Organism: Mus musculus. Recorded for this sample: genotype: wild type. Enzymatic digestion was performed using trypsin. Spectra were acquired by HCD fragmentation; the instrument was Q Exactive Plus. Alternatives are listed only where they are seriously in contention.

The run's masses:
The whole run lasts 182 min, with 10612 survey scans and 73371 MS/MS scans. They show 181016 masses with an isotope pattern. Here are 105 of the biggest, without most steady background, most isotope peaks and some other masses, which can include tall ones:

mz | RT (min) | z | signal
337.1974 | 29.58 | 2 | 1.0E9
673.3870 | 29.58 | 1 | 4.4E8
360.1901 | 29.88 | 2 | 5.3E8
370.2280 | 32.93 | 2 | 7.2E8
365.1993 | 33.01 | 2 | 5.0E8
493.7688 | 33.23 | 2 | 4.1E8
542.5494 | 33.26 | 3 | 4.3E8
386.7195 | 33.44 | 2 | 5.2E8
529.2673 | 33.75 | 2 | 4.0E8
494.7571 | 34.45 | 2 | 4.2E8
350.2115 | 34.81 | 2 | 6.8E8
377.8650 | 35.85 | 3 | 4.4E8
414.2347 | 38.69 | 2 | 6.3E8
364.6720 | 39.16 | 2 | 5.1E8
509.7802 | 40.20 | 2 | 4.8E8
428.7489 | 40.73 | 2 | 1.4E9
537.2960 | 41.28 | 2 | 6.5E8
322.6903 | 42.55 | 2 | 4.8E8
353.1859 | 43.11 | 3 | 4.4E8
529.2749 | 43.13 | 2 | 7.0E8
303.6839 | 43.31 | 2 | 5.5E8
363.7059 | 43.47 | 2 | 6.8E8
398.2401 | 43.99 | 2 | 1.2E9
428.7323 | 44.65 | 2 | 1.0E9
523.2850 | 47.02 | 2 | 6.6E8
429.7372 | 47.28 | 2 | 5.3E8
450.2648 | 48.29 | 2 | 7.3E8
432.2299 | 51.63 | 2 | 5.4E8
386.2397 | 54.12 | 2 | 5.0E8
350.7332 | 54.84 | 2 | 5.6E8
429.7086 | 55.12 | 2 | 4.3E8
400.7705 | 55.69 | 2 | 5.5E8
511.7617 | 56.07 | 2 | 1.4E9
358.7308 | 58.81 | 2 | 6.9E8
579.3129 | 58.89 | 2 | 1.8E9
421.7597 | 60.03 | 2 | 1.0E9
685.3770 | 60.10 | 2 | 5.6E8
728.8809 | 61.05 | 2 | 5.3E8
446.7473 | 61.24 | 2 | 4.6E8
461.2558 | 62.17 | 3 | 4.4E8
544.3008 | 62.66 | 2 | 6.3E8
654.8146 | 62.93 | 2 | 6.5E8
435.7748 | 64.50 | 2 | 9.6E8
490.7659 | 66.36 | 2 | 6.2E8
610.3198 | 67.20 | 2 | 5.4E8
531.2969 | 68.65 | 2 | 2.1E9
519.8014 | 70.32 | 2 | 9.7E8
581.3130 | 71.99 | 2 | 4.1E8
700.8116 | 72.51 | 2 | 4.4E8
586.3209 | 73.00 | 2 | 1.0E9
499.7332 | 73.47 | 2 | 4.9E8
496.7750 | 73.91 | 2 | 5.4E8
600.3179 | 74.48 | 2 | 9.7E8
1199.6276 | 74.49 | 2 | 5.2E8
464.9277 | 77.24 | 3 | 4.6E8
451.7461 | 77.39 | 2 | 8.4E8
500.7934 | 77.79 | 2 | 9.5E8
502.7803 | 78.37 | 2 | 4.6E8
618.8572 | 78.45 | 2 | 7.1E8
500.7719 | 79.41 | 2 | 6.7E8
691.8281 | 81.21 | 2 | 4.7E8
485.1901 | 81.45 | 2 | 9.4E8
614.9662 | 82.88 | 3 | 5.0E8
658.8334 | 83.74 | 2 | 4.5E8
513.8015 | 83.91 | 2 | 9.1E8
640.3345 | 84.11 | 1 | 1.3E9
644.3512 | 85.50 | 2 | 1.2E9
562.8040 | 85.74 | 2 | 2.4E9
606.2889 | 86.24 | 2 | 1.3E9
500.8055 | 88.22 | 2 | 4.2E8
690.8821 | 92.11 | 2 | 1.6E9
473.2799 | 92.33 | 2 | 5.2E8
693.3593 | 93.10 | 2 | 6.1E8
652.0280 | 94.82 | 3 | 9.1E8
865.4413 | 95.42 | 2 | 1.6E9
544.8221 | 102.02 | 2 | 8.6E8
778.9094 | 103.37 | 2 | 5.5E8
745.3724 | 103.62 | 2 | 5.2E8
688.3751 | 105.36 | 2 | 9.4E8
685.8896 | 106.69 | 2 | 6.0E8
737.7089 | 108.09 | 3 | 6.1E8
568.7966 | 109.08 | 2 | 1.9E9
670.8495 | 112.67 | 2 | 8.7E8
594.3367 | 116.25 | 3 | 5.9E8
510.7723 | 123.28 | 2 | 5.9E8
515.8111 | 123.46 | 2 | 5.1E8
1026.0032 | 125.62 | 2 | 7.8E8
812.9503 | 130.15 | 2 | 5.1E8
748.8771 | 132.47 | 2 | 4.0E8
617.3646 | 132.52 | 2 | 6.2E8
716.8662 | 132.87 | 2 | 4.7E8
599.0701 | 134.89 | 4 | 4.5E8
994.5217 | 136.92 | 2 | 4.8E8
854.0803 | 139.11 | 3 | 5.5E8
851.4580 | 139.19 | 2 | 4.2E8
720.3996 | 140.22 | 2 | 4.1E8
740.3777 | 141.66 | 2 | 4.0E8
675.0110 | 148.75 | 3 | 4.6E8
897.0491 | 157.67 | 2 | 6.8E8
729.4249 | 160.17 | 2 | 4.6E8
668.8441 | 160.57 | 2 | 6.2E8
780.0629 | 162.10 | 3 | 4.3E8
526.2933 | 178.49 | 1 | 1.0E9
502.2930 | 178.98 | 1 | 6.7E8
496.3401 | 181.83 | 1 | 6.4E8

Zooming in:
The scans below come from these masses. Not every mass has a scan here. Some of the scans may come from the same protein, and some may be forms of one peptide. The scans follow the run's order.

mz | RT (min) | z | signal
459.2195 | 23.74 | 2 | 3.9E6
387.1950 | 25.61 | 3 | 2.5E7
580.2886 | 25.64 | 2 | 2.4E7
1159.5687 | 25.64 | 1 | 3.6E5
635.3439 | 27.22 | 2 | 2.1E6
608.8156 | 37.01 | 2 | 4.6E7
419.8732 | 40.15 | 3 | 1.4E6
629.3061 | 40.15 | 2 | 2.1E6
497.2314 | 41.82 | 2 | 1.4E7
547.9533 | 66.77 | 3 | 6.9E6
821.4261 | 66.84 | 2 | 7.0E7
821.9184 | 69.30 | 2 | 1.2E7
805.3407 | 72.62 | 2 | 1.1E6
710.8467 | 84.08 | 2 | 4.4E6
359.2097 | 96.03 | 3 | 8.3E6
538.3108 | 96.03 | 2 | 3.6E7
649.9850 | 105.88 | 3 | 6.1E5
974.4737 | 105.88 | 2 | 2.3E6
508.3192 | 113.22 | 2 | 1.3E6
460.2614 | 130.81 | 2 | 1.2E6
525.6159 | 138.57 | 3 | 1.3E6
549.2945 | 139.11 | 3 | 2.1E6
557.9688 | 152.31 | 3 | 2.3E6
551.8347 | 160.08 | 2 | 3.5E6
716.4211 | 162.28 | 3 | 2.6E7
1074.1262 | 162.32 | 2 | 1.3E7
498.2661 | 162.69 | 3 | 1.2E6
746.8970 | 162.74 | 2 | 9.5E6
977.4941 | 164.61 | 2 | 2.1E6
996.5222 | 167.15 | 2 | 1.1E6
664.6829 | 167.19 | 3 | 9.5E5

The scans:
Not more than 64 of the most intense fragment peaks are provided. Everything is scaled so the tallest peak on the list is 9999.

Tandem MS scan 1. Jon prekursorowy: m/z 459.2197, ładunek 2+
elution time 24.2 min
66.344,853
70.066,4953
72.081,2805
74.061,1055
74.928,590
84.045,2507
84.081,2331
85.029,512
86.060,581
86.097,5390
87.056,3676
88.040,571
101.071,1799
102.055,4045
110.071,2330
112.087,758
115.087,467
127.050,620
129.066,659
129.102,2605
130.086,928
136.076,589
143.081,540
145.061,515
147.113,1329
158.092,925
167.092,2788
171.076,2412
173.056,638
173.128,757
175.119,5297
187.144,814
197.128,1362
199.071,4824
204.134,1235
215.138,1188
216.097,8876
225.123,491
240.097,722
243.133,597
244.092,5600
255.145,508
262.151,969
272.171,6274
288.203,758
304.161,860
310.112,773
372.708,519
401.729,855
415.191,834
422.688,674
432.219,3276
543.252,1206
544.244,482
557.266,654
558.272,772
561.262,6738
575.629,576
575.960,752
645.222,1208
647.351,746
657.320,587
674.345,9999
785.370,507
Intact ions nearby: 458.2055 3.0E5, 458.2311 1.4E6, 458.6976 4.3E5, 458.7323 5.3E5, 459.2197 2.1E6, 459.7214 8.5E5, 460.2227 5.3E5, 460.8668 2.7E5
Assigned peaks:
| m/z | ion |
|---|---|
| 84.05 | imm(E-18) |
| 86.10 | imm(L/I) |
| 87.06 | a1 |
| 101.07 | imm(Q) |
| 102.06 | imm(E) |
| 112.09 | imm(R-17) |
| 158.09 | y1-17 |
| 175.12 | y1 |
| 215.14 | int. EI-28 |
| 216.10 | a2 |
| 225.12 | int. EI-18 |
| 243.13 | int. EI |
| 244.09 | b2 |
| 304.16 | y2 |
| 415.19 | y3-17 |
| 432.22 | y3 |
| 543.25 | y4-18 |
| 561.26 | y4 |
| 657.32 | y5-17 |
| 674.35 | y5 |
| 785.37 | y6-18 |
First choice: (cam)-GEIEQER [70%]

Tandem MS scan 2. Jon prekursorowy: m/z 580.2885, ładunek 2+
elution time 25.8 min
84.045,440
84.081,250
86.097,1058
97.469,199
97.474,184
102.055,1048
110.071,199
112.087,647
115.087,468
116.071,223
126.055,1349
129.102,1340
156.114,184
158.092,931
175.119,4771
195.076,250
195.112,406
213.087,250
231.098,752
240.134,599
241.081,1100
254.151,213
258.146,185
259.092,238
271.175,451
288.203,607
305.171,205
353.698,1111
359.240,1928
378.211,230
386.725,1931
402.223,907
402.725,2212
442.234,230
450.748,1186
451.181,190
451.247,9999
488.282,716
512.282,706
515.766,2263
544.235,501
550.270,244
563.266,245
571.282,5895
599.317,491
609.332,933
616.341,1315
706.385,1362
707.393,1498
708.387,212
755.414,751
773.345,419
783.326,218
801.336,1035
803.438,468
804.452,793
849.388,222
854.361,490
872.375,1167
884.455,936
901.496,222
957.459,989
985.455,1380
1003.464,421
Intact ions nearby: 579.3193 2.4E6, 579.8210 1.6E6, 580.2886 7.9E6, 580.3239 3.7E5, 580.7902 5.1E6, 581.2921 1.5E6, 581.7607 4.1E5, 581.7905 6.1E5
Assigned peaks:
| m/z | ion |
|---|---|
| 84.05 | imm(E-18) |
| 86.10 | imm(L/I) |
| 102.06 | a1 |
| 112.09 | imm(R-17) |
| 158.09 | y1-17 |
| 175.12 | y1 |
| 231.10 | a2 |
| 241.08 | b2-18 |
| 259.09 | b2 |
| 271.18 | y2-17 |
| 288.20 | y2 |
| 359.24 | y3 |
| 378.21 | y6-17^2 |
| 386.73 | y6^2 |
| 451.25 | y7^2 |
| 488.28 | y4 |
| 515.77 | y8^2 |
| 544.24 | b4 |
| 571.28 | p-18^2 |
| 599.32 | y5-17 |
| 616.34 | y5 |
| 755.41 | y6-17 |
| 773.35 | a6 |
| 783.33 | b6-18 |
| 801.34 | b6 |
| 854.36 | b7-18 |
| 872.38 | b7 |
| 884.46 | y7-17 |
| 957.46 | a8 |
| 985.46 | b8 |
First choice: EEERQEALR [99%]

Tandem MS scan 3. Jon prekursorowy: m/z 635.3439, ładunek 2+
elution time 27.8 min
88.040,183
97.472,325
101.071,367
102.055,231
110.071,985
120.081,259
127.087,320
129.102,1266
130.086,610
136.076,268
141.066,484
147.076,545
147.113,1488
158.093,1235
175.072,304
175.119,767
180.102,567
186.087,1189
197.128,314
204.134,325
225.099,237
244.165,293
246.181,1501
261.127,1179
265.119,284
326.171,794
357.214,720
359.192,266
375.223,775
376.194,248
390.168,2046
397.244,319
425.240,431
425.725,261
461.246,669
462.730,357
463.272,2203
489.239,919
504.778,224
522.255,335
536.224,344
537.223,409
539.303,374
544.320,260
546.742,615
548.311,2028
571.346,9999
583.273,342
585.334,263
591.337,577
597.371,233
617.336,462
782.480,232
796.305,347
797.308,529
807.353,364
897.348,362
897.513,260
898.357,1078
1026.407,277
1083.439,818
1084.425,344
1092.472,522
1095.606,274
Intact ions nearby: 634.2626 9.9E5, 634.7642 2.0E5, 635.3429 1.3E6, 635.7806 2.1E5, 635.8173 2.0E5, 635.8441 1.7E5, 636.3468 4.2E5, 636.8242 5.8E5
Assigned peaks:
| m/z | ion |
|---|---|
| 88.04 | imm(D) |
| 110.07 | imm(H) |
| 129.10 | y1-18 |
| 130.09 | y1-17 |
| 147.08 | a2 |
| 147.11 | y1 |
| 175.07 | b2 |
| 246.18 | y2 |
| 539.30 | y9-18^2 |
| 548.31 | y9^2 |
| 597.37 | y5 |
| 782.48 | y6 |
| 897.51 | y7 |
| 1095.61 | y9 |
First choice: SSPTDK(cam)HTLVK [70%]

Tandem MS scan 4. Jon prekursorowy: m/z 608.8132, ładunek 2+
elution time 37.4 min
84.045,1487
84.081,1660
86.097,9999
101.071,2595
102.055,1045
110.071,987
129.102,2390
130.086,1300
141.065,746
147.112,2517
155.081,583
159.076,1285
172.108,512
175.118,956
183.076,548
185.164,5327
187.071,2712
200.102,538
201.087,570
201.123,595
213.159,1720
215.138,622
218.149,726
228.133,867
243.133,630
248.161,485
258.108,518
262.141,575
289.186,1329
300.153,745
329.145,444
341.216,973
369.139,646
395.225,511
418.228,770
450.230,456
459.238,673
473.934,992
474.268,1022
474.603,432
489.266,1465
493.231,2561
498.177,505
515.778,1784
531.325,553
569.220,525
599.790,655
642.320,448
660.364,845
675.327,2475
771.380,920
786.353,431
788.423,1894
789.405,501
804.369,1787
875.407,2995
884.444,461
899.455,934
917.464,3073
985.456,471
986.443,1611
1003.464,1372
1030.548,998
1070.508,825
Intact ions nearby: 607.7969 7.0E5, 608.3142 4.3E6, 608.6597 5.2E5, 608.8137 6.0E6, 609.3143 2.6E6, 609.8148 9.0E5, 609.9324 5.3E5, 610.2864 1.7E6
Assigned peaks:
| m/z | ion |
|---|---|
| 84.05 | imm(E-18) |
| 84.08 | imm(K-17) |
| 86.10 | imm(L/I) |
| 101.07 | imm(Q) |
| 102.06 | imm(E) |
| 129.10 | y1-18 |
| 130.09 | y1-17 |
| 147.11 | y1 |
| 159.08 | a2 |
| 187.07 | b2 |
| 262.14 | y2 |
| 300.15 | b3 |
| 450.23 | y7-18^2 |
| 459.24 | y7^2 |
| 515.78 | y8^2 |
| 531.33 | y4 |
| 660.36 | y5 |
| 788.42 | y6 |
| 899.46 | y7-18 |
| 917.46 | y7 |
| 1030.55 | y8 |
| 1070.51 | b9 |
First choice: GEIEQERIDK [50%]; or GEIEQERLDK [50%]
These differ only by I and L, which have the same mass.
Probable second peptide in the scan: IVQAEGEAEAAK, charge 2, m/z 608.32; its peaks: b2 213.16, y2 218.15, y3 289.19, b3 341.22, y4 418.23, y5 489.27, y7 675.33, y8 804.37, y9 875.41, y10 1003.46

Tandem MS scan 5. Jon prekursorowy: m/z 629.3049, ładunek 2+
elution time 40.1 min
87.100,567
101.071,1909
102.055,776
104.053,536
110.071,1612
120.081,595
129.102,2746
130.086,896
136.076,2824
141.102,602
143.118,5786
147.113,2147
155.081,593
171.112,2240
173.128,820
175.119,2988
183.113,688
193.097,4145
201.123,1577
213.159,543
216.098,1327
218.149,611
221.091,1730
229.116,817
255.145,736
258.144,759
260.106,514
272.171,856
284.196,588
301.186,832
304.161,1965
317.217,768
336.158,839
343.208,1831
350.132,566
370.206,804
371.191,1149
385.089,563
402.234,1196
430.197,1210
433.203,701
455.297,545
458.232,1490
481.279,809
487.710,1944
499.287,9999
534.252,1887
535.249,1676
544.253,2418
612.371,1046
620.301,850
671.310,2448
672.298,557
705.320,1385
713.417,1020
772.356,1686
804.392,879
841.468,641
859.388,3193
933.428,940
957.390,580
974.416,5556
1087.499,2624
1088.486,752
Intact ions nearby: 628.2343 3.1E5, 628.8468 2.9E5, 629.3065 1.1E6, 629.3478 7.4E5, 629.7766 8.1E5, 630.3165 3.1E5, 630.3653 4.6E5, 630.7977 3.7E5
Assigned peaks:
| m/z | ion |
|---|---|
| 102.06 | imm(E) |
| 110.07 | imm(H) |
| 143.12 | a2 |
| 171.11 | b2 |
| 175.12 | y1 |
| 201.12 | int. ID-28 |
| 229.12 | int. ID |
| 284.20 | b3 |
| 304.16 | y2 |
| 336.16 | y5^2 |
| 430.20 | y7^2 |
| 433.20 | y3 |
| 487.71 | y8^2 |
| 534.25 | y4 |
| 535.25 | y9-18^2 |
| 544.25 | y9^2 |
| 620.30 | p-18^2 |
| 671.31 | y5 |
| 772.36 | y6 |
| 859.39 | y7 |
| 957.39 | y8-17 |
| 974.42 | y8 |
| 1087.50 | y9 |
First choice: GIIDSTHTEQ(deam)R [99%]

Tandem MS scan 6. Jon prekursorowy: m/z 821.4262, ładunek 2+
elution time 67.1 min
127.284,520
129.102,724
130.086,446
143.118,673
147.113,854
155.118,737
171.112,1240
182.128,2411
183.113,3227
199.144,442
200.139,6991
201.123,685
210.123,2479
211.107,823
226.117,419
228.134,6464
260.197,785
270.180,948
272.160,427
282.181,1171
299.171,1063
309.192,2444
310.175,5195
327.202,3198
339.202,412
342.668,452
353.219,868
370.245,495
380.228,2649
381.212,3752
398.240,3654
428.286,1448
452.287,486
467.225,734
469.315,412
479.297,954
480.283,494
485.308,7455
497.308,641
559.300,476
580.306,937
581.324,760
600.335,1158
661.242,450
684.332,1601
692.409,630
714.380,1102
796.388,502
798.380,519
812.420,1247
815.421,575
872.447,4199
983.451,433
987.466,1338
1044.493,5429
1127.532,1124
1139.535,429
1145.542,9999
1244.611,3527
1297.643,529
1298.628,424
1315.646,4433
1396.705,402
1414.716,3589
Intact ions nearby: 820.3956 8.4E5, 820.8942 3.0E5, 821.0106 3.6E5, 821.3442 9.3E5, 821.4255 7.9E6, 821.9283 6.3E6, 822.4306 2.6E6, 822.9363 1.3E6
Assigned peaks:
| m/z | ion |
|---|---|
| 129.10 | y1-18 |
| 130.09 | y1-17 |
| 143.12 | int. VA-28 |
| 147.11 | y1 |
| 171.11 | int. VA |
| 183.11 | int. VT-18 |
| 199.14 | int. VV |
| 200.14 | a2 |
| 201.12 | int. VT |
| 210.12 | b2-18 |
| 211.11 | b2-17 |
| 226.12 | int. GPA |
| 228.13 | b2 |
| 260.20 | y2 |
| 270.18 | int. VVA |
| 272.16 | int. AVT |
| 282.18 | int. PAL |
| 309.19 | b3-18 |
| 310.18 | b3-17 |
| 327.20 | b3 |
| 339.20 | int. GPAL |
| 370.25 | a4 |
| 380.23 | b4-18 |
| 381.21 | b4-17 |
| 398.24 | b4 |
| 428.29 | y4 |
| 469.32 | a5 |
| 479.30 | b5-18 |
| 480.28 | b5-17 |
| 485.31 | y5 |
| 497.31 | b5 |
| 581.32 | b6-17 |
| 600.34 | y6 |
| 714.38 | y7 |
| 812.42 | p-18^2 |
| 815.42 | y8 |
| 872.45 | y9 |
| 987.47 | y10 |
| 1044.49 | y11 |
| 1127.53 | y12-18 |
| 1139.54 | b12-18 |
| 1145.54 | y12 |
| 1244.61 | y13 |
| 1297.64 | y14-18 |
| 1298.63 | y14-17 |
| 1315.65 | y14 |
| 1396.71 | y15-18 |
| 1414.72 | y15 |
First choice: QVVAVTGDGTNDGPALK [99%]

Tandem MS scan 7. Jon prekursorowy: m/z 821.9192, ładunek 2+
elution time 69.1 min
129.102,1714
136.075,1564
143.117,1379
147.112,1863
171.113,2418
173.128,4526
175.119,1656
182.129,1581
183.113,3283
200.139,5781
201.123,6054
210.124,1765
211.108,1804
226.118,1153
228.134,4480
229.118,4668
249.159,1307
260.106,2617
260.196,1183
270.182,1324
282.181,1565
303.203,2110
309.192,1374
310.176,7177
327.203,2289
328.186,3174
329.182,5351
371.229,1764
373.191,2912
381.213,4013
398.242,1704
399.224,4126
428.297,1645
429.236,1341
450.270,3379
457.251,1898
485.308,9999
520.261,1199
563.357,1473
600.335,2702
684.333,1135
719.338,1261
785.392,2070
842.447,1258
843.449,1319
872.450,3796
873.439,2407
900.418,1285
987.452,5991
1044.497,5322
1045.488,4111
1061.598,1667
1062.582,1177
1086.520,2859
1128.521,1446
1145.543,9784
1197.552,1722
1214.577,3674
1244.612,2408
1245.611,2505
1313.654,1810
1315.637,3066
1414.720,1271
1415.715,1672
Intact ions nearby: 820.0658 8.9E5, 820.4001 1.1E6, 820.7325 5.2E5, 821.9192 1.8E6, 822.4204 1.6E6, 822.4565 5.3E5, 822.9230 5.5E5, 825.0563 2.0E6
Against scan 6, the neutral mass is about 0.99 Da heavier. Recurring here: scan 6's y2, y5, y6, y9, y11, y12, y13 and y15. Shifted by that mass: that scan's b2 to 229.12, b3 to 328.19, b4 to 399.22.
Assigned peaks:
| m/z | ion |
|---|---|
| 129.10 | y1-18 |
| 143.12 | int. VA-28 |
| 147.11 | y1 |
| 171.11 | int. VA |
| 201.12 | a2 |
| 211.11 | b2-18 |
| 226.12 | int. GPA |
| 229.12 | b2 |
| 260.20 | y2 |
| 270.18 | int. VVA |
| 282.18 | int. PAL |
| 310.18 | b3-18 |
| 328.19 | b3 |
| 329.18 | int. AVTG |
| 371.23 | a4 |
| 381.21 | b4-18 |
| 399.22 | b4 |
| 485.31 | y5 |
| 600.34 | y6 |
| 872.45 | y9 |
| 1044.50 | y11 |
| 1128.52 | y12-17 |
| 1145.54 | y12 |
| 1244.61 | y13 |
| 1245.61 | y13 13C |
| 1414.72 | y15 |
| 1415.72 | y15 13C |
First choice: Q(deam)VVAVTGDGTNDGPALK [70%]; or QVVAVTGDGTNDGPALK as its M+1 isotope [30%]
A deamidated peptide is hard to tell from a heavier isotope of the unmodified one.

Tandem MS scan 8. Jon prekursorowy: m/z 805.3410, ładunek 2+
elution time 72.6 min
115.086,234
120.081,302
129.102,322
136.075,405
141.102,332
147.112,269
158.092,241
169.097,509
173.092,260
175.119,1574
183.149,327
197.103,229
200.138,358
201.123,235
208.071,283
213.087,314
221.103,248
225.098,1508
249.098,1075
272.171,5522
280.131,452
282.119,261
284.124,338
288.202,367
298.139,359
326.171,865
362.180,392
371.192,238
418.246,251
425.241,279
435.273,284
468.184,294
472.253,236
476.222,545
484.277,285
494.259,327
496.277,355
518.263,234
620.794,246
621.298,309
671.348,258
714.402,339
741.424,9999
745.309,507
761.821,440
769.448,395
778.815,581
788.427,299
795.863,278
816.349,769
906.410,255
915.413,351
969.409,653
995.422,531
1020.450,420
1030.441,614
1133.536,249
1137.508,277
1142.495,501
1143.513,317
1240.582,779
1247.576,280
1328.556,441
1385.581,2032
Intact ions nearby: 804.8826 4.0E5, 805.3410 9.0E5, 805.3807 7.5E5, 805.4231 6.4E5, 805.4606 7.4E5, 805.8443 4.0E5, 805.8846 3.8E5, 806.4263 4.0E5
Assigned peaks:
| m/z | ion |
|---|---|
| 120.08 | imm(F) |
| 158.09 | y1-17 |
| 175.12 | y1 |
| 197.10 | a2 |
| 225.10 | b2 |
| 282.12 | b3 |
| 288.20 | y2 |
| 468.18 | b5 |
| 761.82 | y13^2 |
| 995.42 | y8 |
| 1142.50 | y9 |
| 1328.56 | y11 |
| 1385.58 | y12 |
First choice: SHGGEFGC(cam)TMEELR [99%]

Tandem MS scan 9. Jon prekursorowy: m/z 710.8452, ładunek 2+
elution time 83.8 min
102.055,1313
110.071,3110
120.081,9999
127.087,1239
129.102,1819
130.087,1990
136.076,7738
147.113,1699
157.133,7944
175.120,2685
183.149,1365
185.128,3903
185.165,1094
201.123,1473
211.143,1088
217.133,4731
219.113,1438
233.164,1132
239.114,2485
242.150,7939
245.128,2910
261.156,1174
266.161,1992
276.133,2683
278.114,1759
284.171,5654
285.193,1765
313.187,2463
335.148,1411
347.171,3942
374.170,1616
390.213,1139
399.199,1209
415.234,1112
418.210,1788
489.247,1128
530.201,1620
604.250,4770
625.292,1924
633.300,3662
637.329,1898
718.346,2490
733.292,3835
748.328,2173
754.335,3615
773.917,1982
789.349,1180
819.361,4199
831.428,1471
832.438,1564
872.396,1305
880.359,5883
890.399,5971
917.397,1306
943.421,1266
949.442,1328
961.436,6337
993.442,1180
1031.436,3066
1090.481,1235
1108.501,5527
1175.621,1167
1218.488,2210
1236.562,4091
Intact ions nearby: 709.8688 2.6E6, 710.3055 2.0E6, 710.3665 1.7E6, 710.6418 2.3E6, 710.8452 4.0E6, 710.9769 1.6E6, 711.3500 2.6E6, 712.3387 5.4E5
Assigned peaks:
| m/z | ion |
|---|---|
| 110.07 | imm(H) |
| 120.08 | imm(F) |
| 129.10 | y1-18 |
| 130.09 | y1-17 |
| 147.11 | y1 |
| 157.13 | a2 |
| 185.13 | b2 |
| 219.11 | int. AF |
| 242.15 | b3 |
| 266.16 | y2-18 |
| 276.13 | int. GAF |
| 284.17 | y2 |
| 285.19 | a4 |
| 313.19 | b4 |
| 347.17 | int. GAFA |
| 399.20 | y3 |
| 633.30 | y5 |
| 748.33 | y6 |
| 819.36 | y7 |
| 872.40 | y8-18 |
| 890.40 | y8 |
| 943.42 | y9-18 |
| 961.44 | y9 |
| 1108.50 | y10 |
| 1236.56 | y12 |
First choice: AIGAFAAADSFDHK [99%]

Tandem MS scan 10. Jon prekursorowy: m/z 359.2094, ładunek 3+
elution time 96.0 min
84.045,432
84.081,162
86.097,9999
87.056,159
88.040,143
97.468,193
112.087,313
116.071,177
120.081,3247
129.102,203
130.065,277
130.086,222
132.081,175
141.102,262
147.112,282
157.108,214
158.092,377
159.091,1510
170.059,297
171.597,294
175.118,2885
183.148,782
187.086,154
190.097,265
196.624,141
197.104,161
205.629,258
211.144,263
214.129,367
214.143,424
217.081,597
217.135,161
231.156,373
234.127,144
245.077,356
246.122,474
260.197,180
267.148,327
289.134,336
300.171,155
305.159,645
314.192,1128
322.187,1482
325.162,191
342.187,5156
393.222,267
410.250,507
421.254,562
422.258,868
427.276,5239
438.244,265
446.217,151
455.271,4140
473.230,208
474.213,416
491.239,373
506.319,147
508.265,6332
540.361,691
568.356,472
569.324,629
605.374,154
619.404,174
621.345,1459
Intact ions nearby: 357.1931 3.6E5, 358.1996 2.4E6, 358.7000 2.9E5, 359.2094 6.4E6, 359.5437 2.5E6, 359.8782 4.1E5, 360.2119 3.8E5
Assigned peaks:
| m/z | ion |
|---|---|
| 84.05 | imm(Q-17) |
| 86.10 | imm(L/I) |
| 112.09 | imm(R-17) |
| 120.08 | imm(F) |
| 157.11 | y1-18 |
| 158.09 | y1-17 |
| 159.09 | imm(W) |
| 171.60 | b3^2 |
| 175.12 | y1 |
| 197.10 | b2-17 |
| 214.13 | b2 |
| 246.12 | y3-17^2 |
| 300.17 | int. LW |
| 305.16 | y2-17 |
| 314.19 | a3 |
| 322.19 | y2 |
| 325.16 | b3-17 |
| 342.19 | b3 |
| 427.28 | a4 |
| 438.24 | b4-17 |
| 455.27 | b4 |
| 491.24 | y3-17 |
| 508.27 | y3 |
| 540.36 | a5 |
| 568.36 | b5 |
| 621.35 | y4 |
First choice: RGQILWFR [99%]

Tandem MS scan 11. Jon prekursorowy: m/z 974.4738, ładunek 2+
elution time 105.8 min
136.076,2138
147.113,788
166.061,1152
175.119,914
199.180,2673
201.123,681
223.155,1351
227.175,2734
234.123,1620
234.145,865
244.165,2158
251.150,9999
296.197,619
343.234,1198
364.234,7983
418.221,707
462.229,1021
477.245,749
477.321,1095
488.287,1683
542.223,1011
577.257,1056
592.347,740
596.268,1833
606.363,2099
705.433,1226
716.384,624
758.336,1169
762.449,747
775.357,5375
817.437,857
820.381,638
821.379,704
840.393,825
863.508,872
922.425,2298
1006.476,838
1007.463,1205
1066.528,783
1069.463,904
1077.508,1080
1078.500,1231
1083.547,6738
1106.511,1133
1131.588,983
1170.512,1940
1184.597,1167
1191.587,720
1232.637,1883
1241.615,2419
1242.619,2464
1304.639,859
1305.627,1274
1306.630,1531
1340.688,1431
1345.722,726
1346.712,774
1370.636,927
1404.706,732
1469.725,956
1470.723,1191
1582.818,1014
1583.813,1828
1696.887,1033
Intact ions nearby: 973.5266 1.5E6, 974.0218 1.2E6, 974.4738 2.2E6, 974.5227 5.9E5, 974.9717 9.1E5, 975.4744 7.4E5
Assigned peaks:
| m/z | ion |
|---|---|
| 136.08 | imm(Y) |
| 147.11 | y1 |
| 199.18 | a2 |
| 227.18 | b2 |
| 234.15 | y2 |
| 462.23 | y4 |
| 542.22 | int. PTN(deam)NN |
| 577.26 | y5 |
| 758.34 | y7-17 |
| 775.36 | y7 |
| 922.43 | y8 |
| 1069.46 | y9 |
| 1106.51 | y10-64 |
| 1170.51 | y10 |
| 1306.63 | y12-64 |
| 1370.64 | y12 |
First choice: LIYSTSLTM(ox)FPTN(deam)NNSK [90%]

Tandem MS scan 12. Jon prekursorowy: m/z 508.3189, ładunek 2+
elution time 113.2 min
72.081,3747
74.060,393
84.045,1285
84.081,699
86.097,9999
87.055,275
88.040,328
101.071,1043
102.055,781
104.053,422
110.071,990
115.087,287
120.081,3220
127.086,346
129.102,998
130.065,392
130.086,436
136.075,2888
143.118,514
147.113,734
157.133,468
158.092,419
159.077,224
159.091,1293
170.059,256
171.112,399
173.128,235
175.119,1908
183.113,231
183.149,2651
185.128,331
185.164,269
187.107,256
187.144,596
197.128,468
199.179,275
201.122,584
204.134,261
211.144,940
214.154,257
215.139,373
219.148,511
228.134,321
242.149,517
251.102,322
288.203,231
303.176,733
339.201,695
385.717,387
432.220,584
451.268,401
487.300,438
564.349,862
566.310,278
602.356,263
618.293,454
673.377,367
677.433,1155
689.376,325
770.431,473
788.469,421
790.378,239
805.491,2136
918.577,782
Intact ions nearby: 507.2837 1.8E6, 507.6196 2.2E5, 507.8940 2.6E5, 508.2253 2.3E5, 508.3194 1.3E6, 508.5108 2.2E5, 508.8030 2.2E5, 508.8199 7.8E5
Assigned peaks:
| m/z | ion |
|---|---|
| 84.05 | imm(Q-17) |
| 86.10 | imm(L/I) |
| 101.07 | imm(Q) |
| 136.08 | imm(Y) |
| 158.09 | y1-17 |
| 175.12 | y1 |
| 183.15 | a2 |
| 211.14 | b2 |
| 214.15 | int. LQ-28 |
| 242.15 | int. LQ |
| 288.20 | y2 |
| 339.20 | b3 |
| 451.27 | y3 |
| 564.35 | y4 |
| 677.43 | y5 |
| 788.47 | y6-17 |
| 805.49 | y6 |
| 918.58 | y7 |
First choice: PLQILYIR [99%]

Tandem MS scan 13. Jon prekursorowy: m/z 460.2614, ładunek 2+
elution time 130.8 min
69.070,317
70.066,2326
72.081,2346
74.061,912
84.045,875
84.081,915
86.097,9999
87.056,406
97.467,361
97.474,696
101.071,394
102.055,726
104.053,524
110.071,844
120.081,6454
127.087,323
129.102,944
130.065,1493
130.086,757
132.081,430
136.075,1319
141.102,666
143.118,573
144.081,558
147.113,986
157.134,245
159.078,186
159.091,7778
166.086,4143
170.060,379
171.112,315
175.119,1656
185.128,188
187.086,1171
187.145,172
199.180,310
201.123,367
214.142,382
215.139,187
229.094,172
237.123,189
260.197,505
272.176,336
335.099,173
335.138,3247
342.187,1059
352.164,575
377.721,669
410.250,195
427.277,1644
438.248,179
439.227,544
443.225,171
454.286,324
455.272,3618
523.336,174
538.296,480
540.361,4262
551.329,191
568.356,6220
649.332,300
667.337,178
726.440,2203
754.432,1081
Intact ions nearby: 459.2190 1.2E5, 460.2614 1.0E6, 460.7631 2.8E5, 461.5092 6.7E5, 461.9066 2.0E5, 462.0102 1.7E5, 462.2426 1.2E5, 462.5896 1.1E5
Relative to scan 10, the neutral mass is about 156.10 Da lighter. Recurring here: that scan's b3, b4 and b5. Moved by the same mass: scan 10's y2 to 166.09 (y1 here), y3 to 352.16 (y2 here).
Assigned peaks:
| m/z | ion |
|---|---|
| 84.05 | imm(Q-17) |
| 86.10 | imm(L/I) |
| 101.07 | imm(Q) |
| 120.08 | imm(F) |
| 159.09 | imm(W) |
| 166.09 | y1 |
| 342.19 | b3 |
| 352.16 | y2 |
| 377.72 | b6^2 |
| 427.28 | a4 |
| 438.25 | b4-17 |
| 455.27 | b4 |
| 540.36 | a5 |
| 551.33 | b5-17 |
| 568.36 | b5 |
| 726.44 | a6 |
| 754.43 | b6 |
First choice: RGQILWF [80%]

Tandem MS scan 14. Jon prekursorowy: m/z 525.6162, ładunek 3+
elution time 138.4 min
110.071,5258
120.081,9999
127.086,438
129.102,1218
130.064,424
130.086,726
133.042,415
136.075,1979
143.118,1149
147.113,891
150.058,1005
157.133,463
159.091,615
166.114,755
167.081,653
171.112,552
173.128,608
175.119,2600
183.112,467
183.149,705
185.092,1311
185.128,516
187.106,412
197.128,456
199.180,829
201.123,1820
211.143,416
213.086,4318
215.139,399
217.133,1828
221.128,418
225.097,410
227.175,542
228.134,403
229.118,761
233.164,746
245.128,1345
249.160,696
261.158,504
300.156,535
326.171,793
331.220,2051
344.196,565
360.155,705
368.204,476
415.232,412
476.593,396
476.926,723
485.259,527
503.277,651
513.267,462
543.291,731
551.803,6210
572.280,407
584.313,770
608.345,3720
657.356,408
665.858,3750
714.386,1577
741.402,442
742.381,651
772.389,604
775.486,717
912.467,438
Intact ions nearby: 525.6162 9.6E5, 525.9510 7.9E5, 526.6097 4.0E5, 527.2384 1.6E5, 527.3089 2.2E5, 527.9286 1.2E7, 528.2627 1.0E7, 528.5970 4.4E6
Assigned peaks:
| m/z | ion |
|---|---|
| 120.08 | imm(F) |
| 143.12 | int. VA-28 |
| 157.13 | int. AL-28 |
| 166.11 | y2^2 |
| 171.11 | int. VA |
| 175.12 | y1 |
| 183.15 | int. LP-28 |
| 185.09 | int. PD-28 |
| 185.13 | int. AL |
| 201.12 | int. DL-28 |
| 211.14 | int. LP |
| 213.09 | int. PD |
| 217.13 | a2 |
| 229.12 | int. DL |
| 245.13 | b2 |
| 326.17 | int. PDL |
| 331.22 | y2 |
| 344.20 | int. PFV |
| 360.16 | b3 |
| 415.23 | int. PFVA |
| 476.59 | y12^3 |
| 503.28 | y8^2 |
| 543.29 | y9-17^2 |
| 551.80 | y9^2 |
| 608.35 | y10^2 |
| 657.36 | int. PFVALE |
| 665.86 | y11^2 |
| 714.39 | y12^2 |
| 741.40 | y6-18 |
| 742.38 | y6-17 |
First choice: FPDLPFVALEDRR [99%]

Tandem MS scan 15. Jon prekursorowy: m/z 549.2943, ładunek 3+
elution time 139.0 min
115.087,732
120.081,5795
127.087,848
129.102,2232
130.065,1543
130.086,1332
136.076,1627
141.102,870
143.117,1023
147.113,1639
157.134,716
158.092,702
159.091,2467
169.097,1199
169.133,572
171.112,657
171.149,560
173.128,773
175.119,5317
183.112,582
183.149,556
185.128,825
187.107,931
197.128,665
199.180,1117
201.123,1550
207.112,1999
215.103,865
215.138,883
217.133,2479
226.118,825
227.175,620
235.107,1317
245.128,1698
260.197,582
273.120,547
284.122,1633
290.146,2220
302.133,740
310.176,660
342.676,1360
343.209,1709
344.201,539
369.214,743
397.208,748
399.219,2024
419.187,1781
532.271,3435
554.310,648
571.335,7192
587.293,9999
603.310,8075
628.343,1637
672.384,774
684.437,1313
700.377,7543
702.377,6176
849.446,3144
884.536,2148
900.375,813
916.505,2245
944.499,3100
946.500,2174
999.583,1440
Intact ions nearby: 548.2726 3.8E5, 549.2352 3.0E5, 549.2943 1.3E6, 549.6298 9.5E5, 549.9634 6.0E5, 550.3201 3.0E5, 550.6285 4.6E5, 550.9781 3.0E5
Assigned peaks:
| m/z | ion |
|---|---|
| 120.08 | imm(F) |
| 143.12 | int. VA-28 |
| 157.13 | int. AL-28 |
| 158.09 | y1-17 |
| 171.11 | int. VA |
| 175.12 | y1 |
| 185.13 | int. AL |
| 217.13 | int. FP-28 |
| 245.13 | int. FP |
| 273.12 | y2-17 |
| 290.15 | y2 |
| 399.22 | b7^2 |
| 419.19 | y3 |
| 532.27 | y4 |
| 587.29 | b5 |
| 603.31 | y5 |
| 672.38 | a6 |
| 700.38 | b6 |
| 702.38 | y6 |
| 849.45 | y7 |
| 916.51 | a8 |
| 944.50 | b8 |
| 946.50 | y8 |
First choice: ARFPDLPFVALEDR [99%]

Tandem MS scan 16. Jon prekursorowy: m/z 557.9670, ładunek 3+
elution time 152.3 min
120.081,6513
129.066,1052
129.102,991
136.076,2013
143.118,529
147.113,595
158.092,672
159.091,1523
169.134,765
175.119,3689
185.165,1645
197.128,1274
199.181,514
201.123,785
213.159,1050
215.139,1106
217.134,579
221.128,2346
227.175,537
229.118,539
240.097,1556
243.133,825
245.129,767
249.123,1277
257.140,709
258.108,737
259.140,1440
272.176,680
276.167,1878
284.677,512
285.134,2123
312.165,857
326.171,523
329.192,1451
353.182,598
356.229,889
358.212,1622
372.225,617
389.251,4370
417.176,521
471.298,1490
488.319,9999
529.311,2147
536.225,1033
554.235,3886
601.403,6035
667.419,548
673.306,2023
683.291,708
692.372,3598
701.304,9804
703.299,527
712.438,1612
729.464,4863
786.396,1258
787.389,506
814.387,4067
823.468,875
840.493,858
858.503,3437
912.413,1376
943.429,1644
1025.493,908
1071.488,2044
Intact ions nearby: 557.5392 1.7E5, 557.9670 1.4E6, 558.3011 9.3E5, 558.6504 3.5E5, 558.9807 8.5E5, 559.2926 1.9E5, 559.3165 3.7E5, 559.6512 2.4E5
Assigned peaks:
| m/z | ion |
|---|---|
| 120.08 | imm(F) |
| 158.09 | y1-17 |
| 175.12 | y1 |
| 185.17 | int. IV-28 |
| 197.13 | int. LT-18 |
| 213.16 | int. IV |
| 215.14 | int. LT |
| 240.10 | int. EQ-18 |
| 243.13 | int. LE |
| 257.14 | a2 |
| 258.11 | int. EQ |
| 259.14 | y2-17 |
| 276.17 | y2 |
| 285.13 | b2 |
| 356.23 | y6-18^2 |
| 372.23 | y3-17 |
| 389.25 | y3 |
| 417.18 | int. FGPD |
| 488.32 | y4 |
| 536.23 | b5-18 |
| 554.24 | b5 |
| 601.40 | y5 |
| 673.31 | a6 |
| 683.29 | b6-18 |
| 701.30 | b6 |
| 712.44 | y6-17 |
| 729.46 | y6 |
| 786.40 | a7 |
| 814.39 | b7 |
| 840.49 | y7-18 |
| 858.50 | y7 |
| 943.43 | b8 |
| 1071.49 | b9 |
First choice: HFGPDFLEQIVLTR [99%]

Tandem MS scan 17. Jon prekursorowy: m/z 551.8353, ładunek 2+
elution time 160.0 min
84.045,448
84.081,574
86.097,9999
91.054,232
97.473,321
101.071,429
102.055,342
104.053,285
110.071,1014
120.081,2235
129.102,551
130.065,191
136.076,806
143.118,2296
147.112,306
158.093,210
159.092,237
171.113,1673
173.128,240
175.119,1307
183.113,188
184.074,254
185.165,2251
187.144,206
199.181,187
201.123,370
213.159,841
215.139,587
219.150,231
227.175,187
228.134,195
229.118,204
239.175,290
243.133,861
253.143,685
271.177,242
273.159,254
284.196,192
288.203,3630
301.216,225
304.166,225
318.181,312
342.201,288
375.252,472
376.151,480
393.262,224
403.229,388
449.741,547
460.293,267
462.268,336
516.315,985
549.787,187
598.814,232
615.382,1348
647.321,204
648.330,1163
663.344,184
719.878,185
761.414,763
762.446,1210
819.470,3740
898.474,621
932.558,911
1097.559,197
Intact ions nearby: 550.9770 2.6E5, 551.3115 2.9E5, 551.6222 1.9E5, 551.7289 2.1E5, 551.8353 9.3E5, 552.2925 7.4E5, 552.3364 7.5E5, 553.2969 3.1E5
Assigned peaks:
| m/z | ion |
|---|---|
| 86.10 | imm(L/I) |
| 120.08 | imm(F) |
| 143.12 | a2 |
| 158.09 | y1-17 |
| 171.11 | b2 |
| 175.12 | y1 |
| 185.17 | int. VL-28 |
| 199.18 | int. LL-28 |
| 201.12 | int. LD-28 |
| 213.16 | int. VL |
| 227.18 | int. LL |
| 229.12 | int. LD |
| 271.18 | y2-17 |
| 284.20 | b3 |
| 288.20 | y2 |
| 304.17 | int. GFV |
| 318.18 | int. LGF |
| 342.20 | int. LDL |
| 403.23 | y3 |
| 516.32 | y4 |
| 615.38 | y5 |
| 762.45 | y6 |
| 819.47 | y7 |
| 932.56 | y8 |
First choice: GLLGFVLDLR [99%]

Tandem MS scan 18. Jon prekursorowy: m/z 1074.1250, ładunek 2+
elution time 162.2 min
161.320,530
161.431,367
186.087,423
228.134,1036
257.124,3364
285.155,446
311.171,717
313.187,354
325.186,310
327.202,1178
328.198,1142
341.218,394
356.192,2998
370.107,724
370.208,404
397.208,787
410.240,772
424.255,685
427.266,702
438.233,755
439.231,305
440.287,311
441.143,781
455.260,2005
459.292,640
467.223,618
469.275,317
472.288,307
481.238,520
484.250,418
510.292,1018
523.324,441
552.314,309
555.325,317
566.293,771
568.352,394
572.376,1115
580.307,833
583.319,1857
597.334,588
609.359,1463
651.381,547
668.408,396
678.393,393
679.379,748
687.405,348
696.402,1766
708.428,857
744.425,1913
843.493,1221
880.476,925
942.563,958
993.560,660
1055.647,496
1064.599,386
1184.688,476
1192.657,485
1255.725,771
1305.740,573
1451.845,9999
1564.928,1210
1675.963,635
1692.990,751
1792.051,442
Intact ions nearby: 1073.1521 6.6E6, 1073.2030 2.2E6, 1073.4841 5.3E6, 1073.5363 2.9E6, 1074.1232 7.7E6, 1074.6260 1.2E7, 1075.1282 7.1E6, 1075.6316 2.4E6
Assigned peaks:
| m/z | ion |
|---|---|
| 186.09 | int. GQ |
| 228.13 | int. QV |
| 257.12 | b3 |
| 285.16 | int. GQV |
| 313.19 | int. IAQ |
| 327.20 | int. QVV |
| 328.20 | a4 |
| 341.22 | int. VQI |
| 356.19 | b4 |
| 397.21 | int. PVAE |
| 427.27 | a5 |
| 438.23 | b5-17 |
| 440.29 | int. VVQI |
| 455.26 | b5 |
| 459.29 | y4 |
| 510.29 | int. PVAEI |
| 555.33 | a6 |
| 566.29 | b6-17 |
| 572.38 | y5 |
| 583.32 | b6 |
| 609.36 | int. PVAEIV |
| 668.41 | a7 |
| 678.39 | b7-18 |
| 679.38 | b7-17 |
| 687.41 | y6 |
| 696.40 | b7 |
| 744.43 | y7 |
| 843.49 | y8 |
| 942.56 | y9 |
| 1055.65 | y10 |
| 1184.69 | y11 |
| 1255.73 | y12 |
| 1451.85 | y14 |
| 1564.93 | y15 |
| 1675.96 | y16-17 |
| 1692.99 | y16 |
| 1792.05 | y17 |
First choice: AGQVVQIPVAEIVVGDIAQIK [99%]

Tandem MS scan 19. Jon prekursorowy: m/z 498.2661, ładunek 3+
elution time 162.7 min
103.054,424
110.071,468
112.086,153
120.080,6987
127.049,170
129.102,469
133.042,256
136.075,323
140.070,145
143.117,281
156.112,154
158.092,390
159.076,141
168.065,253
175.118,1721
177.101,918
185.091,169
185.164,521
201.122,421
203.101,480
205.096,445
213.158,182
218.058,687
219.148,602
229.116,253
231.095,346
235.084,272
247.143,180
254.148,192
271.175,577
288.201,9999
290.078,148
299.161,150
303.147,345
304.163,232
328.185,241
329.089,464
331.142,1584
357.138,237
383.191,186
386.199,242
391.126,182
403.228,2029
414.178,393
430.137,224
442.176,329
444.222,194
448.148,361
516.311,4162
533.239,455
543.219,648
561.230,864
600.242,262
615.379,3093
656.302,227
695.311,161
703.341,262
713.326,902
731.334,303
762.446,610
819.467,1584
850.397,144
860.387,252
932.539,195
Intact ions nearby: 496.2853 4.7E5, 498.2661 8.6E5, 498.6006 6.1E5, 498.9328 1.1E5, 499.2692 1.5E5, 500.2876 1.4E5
Compared with scan 17, the neutral mass is about 390.12 Da heavier. Recurring here: that scan's y1, y2, y3, y4, y5, y6 and y7. Moved by the same mass: scan 17's b2 to 561.23 (b5 here).
Assigned peaks:
| m/z | ion |
|---|---|
| 112.09 | imm(R-17) |
| 120.08 | imm(F) |
| 133.04 | imm(C(cam)) |
| 158.09 | y1-17 |
| 175.12 | y1 |
| 177.10 | int. GF-28 |
| 185.16 | int. VL-28 |
| 201.12 | int. LD-28 |
| 203.10 | a2 |
| 205.10 | int. GF |
| 213.16 | int. VL |
| 218.06 | int. C(cam)G |
| 219.15 | int. FV-28 |
| 229.12 | int. LD |
| 231.10 | b2 |
| 247.14 | int. FV |
| 271.18 | y2-17 |
| 288.20 | y2 |
| 290.08 | int. EC(cam) |
| 304.16 | int. GFV |
| 328.19 | int. VLD |
| 331.14 | int. C(cam)GL |
| 386.20 | y3-17 |
| 391.13 | b3 |
| 403.23 | y3 |
| 430.14 | b4-18 |
| 444.22 | int. C(cam)GLL |
| 448.15 | b4 |
| 516.31 | y4 |
| 533.24 | a5 |
| 543.22 | b5-18 |
| 561.23 | b5 |
| 615.38 | y5 |
| 656.30 | b6-18 |
| 703.34 | a7 |
| 713.33 | b7-18 |
| 731.33 | b7 |
| 762.45 | y6 |
| 819.47 | y7 |
| 860.39 | b8-18 |
First choice: TEC(cam)GLLGFVLDLR [99%]

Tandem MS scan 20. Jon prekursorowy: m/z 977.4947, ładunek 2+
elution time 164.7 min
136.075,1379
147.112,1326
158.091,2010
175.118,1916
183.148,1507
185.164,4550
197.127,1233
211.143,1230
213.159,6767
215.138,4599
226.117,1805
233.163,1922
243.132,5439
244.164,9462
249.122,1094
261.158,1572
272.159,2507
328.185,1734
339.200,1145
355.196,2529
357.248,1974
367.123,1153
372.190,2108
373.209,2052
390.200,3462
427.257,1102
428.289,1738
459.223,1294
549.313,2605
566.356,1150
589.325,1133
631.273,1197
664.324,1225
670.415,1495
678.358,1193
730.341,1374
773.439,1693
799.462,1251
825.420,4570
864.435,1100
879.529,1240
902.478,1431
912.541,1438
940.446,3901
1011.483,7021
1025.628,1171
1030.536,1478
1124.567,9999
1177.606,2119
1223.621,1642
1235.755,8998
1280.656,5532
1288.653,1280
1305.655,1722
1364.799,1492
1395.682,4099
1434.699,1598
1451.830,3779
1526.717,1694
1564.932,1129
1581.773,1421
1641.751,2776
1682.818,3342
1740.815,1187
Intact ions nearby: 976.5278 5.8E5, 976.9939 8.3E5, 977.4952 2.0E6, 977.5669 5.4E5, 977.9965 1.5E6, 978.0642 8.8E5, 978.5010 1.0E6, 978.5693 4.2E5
Assigned peaks:
| m/z | ion |
|---|---|
| 158.09 | y1-17 |
| 175.12 | y1 |
| 185.16 | a2 |
| 213.16 | b2 |
| 328.19 | int. LVD |
| 427.26 | b4 |
| 459.22 | int. LVDM |
| 549.31 | y5 |
| 678.36 | y6 |
| 730.34 | b7 |
| 825.42 | y7 |
| 940.45 | y8 |
| 1011.48 | y9 |
| 1124.57 | y10 |
| 1280.66 | y12 |
| 1395.68 | y13 |
| 1526.72 | y14 |
| 1641.75 | y15 |
| 1740.82 | y16 |
First choice: VLVDMDGVLADFEGGFLR as its M+1 isotope [99%]

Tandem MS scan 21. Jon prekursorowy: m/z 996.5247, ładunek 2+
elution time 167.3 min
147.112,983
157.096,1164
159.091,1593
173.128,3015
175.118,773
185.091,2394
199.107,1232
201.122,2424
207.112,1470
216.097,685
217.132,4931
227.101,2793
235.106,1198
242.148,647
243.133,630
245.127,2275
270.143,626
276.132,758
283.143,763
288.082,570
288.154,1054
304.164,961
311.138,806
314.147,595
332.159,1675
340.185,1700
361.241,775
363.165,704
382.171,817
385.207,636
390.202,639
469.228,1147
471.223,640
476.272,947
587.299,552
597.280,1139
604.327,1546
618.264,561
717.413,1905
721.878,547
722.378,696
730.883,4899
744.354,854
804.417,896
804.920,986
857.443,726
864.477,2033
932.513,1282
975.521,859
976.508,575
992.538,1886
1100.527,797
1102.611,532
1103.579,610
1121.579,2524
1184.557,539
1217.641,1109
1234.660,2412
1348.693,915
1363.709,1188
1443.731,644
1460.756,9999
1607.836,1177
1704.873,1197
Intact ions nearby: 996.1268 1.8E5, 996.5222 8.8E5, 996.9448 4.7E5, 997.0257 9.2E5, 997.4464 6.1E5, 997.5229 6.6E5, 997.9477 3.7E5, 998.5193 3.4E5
Assigned peaks:
| m/z | ion |
|---|---|
| 147.11 | y1 |
| 157.10 | int. SP-28 |
| 173.13 | a2 |
| 185.09 | int. SP |
| 199.11 | int. PE-28 |
| 201.12 | b2 |
| 217.13 | int. PF-28 |
| 227.10 | int. PE |
| 242.15 | int. LQ |
| 243.13 | int. EL |
| 245.13 | int. PF |
| 270.14 | b3-18 |
| 276.13 | int. QF |
| 288.15 | b3 |
| 314.15 | int. SPF-18 |
| 332.16 | int. SPF |
| 340.19 | int. PEL |
| 361.24 | y3 |
| 385.21 | b4 |
| 469.23 | int. PELE |
| 471.22 | int. PFPE |
| 476.27 | y4 |
| 587.30 | y5-17 |
| 604.33 | y5 |
| 717.41 | y6 |
| 721.88 | y12-18^2 |
| 722.38 | y12-17^2 |
| 730.88 | y12^2 |
| 744.35 | int. PELEQF |
| 804.42 | y13^2 |
| 804.92 | y13^2 13C |
| 864.48 | y7 |
| 975.52 | y8-17 |
| 992.54 | y8 |
| 1103.58 | y9-18 |
| 1121.58 | y9 |
| 1217.64 | y10-17 |
| 1234.66 | y10 |
| 1363.71 | y11 |
| 1443.73 | y12-17 |
| 1460.76 | y12 |
| 1607.84 | y13 |
| 1704.87 | y14 |
First choice: SISPFPELEQFLQDTIK [99%]

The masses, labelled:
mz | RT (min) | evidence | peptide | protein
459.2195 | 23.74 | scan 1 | (cam)-GEIEQER (uncertain) | Atp2b2 (or a close relative), if the peptide is right
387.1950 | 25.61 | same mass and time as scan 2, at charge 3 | EEERQEALR | Cplx1 (or a close relative)
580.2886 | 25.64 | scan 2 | EEERQEALR | Cplx1 (or a close relative)
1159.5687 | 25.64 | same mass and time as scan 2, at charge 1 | EEERQEALR | Cplx1 (or a close relative)
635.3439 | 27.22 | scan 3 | SSPTDK(cam)HTLVK (uncertain) | Atp2b2 (or a close relative), if the peptide is right
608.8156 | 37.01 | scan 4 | GEIEQERIDK (I or L uncertain) | Atp2b2 (or a close relative)
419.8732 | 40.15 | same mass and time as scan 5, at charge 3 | GIIDSTHTEQ(deam)R | Atp2b2
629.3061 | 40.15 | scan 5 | GIIDSTHTEQ(deam)R | Atp2b2
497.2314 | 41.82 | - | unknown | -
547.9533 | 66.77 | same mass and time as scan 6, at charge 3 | QVVAVTGDGTNDGPALK | Atp2b2 (or a close relative)
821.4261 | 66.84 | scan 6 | QVVAVTGDGTNDGPALK | Atp2b2 (or a close relative)
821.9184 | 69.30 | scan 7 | Q(deam)VVAVTGDGTNDGPALK (uncertain) | Atp2b2 (or a close relative)
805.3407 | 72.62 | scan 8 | SHGGEFGC(cam)TMEELR | Atp2b2
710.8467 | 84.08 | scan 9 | AIGAFAAADSFDHK | Pvalb
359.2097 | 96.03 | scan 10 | RGQILWFR | Atp2b2 (or a close relative)
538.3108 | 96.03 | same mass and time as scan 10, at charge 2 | RGQILWFR | Atp2b2 (or a close relative)
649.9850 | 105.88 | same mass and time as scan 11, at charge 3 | LIYSTSLTM(ox)FPTN(deam)NNSK | mt-Nd2
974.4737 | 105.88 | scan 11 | LIYSTSLTM(ox)FPTN(deam)NNSK | mt-Nd2
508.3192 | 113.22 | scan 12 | PLQILYIR | Flad1
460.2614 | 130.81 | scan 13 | RGQILWF (uncertain) | Atp2b2 (or a close relative), if the peptide is right
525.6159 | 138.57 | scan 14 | FPDLPFVALEDRR | Nt5m
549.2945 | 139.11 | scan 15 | ARFPDLPFVALEDR | Nt5m
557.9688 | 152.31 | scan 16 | HFGPDFLEQIVLTR | Nt5m
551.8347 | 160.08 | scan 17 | GLLGFVLDLR | Atp2b2
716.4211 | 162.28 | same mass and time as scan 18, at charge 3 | AGQVVQIPVAEIVVGDIAQIK | Atp2b2
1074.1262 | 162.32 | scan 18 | AGQVVQIPVAEIVVGDIAQIK | Atp2b2
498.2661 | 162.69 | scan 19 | TEC(cam)GLLGFVLDLR | Atp2b2
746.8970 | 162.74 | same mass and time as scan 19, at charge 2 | TEC(cam)GLLGFVLDLR | Atp2b2
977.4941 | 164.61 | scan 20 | VLVDMDGVLADFEGGFLR as its M+1 isotope | Nt5m
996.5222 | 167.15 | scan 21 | SISPFPELEQFLQDTIK | Flad1
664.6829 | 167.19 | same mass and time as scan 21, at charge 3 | SISPFPELEQFLQDTIK | Flad1

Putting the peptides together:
- Scans 4, 5, 6, 7, 8, 10, 17, 18 and 19: 8 peptides of Plasma membrane calcium-transporting ATPase 2 (Atp2b2, Q9R0K7). These scans cover residues 19-32, 197-217, 524-536, 726-735, 757-784 and 1080-1087 of its 1198 residues. 3 of the peptides could also come from a close relative. Scans 1, 3 and 13 may belong here too.
- Scans 12 and 21: 2 peptides of FAD synthase (Flad1, Q8R123). These scans cover residues 335-359 of its 492 residues.
- Scans 14, 15, 16 and 20: 4 peptides of 5'(3')-deoxyribonucleotidase, mitochondrial (Nt5m, Q8VCE6). These scans cover residues 30-47, 51-65 and 142-155 of its 220 residues.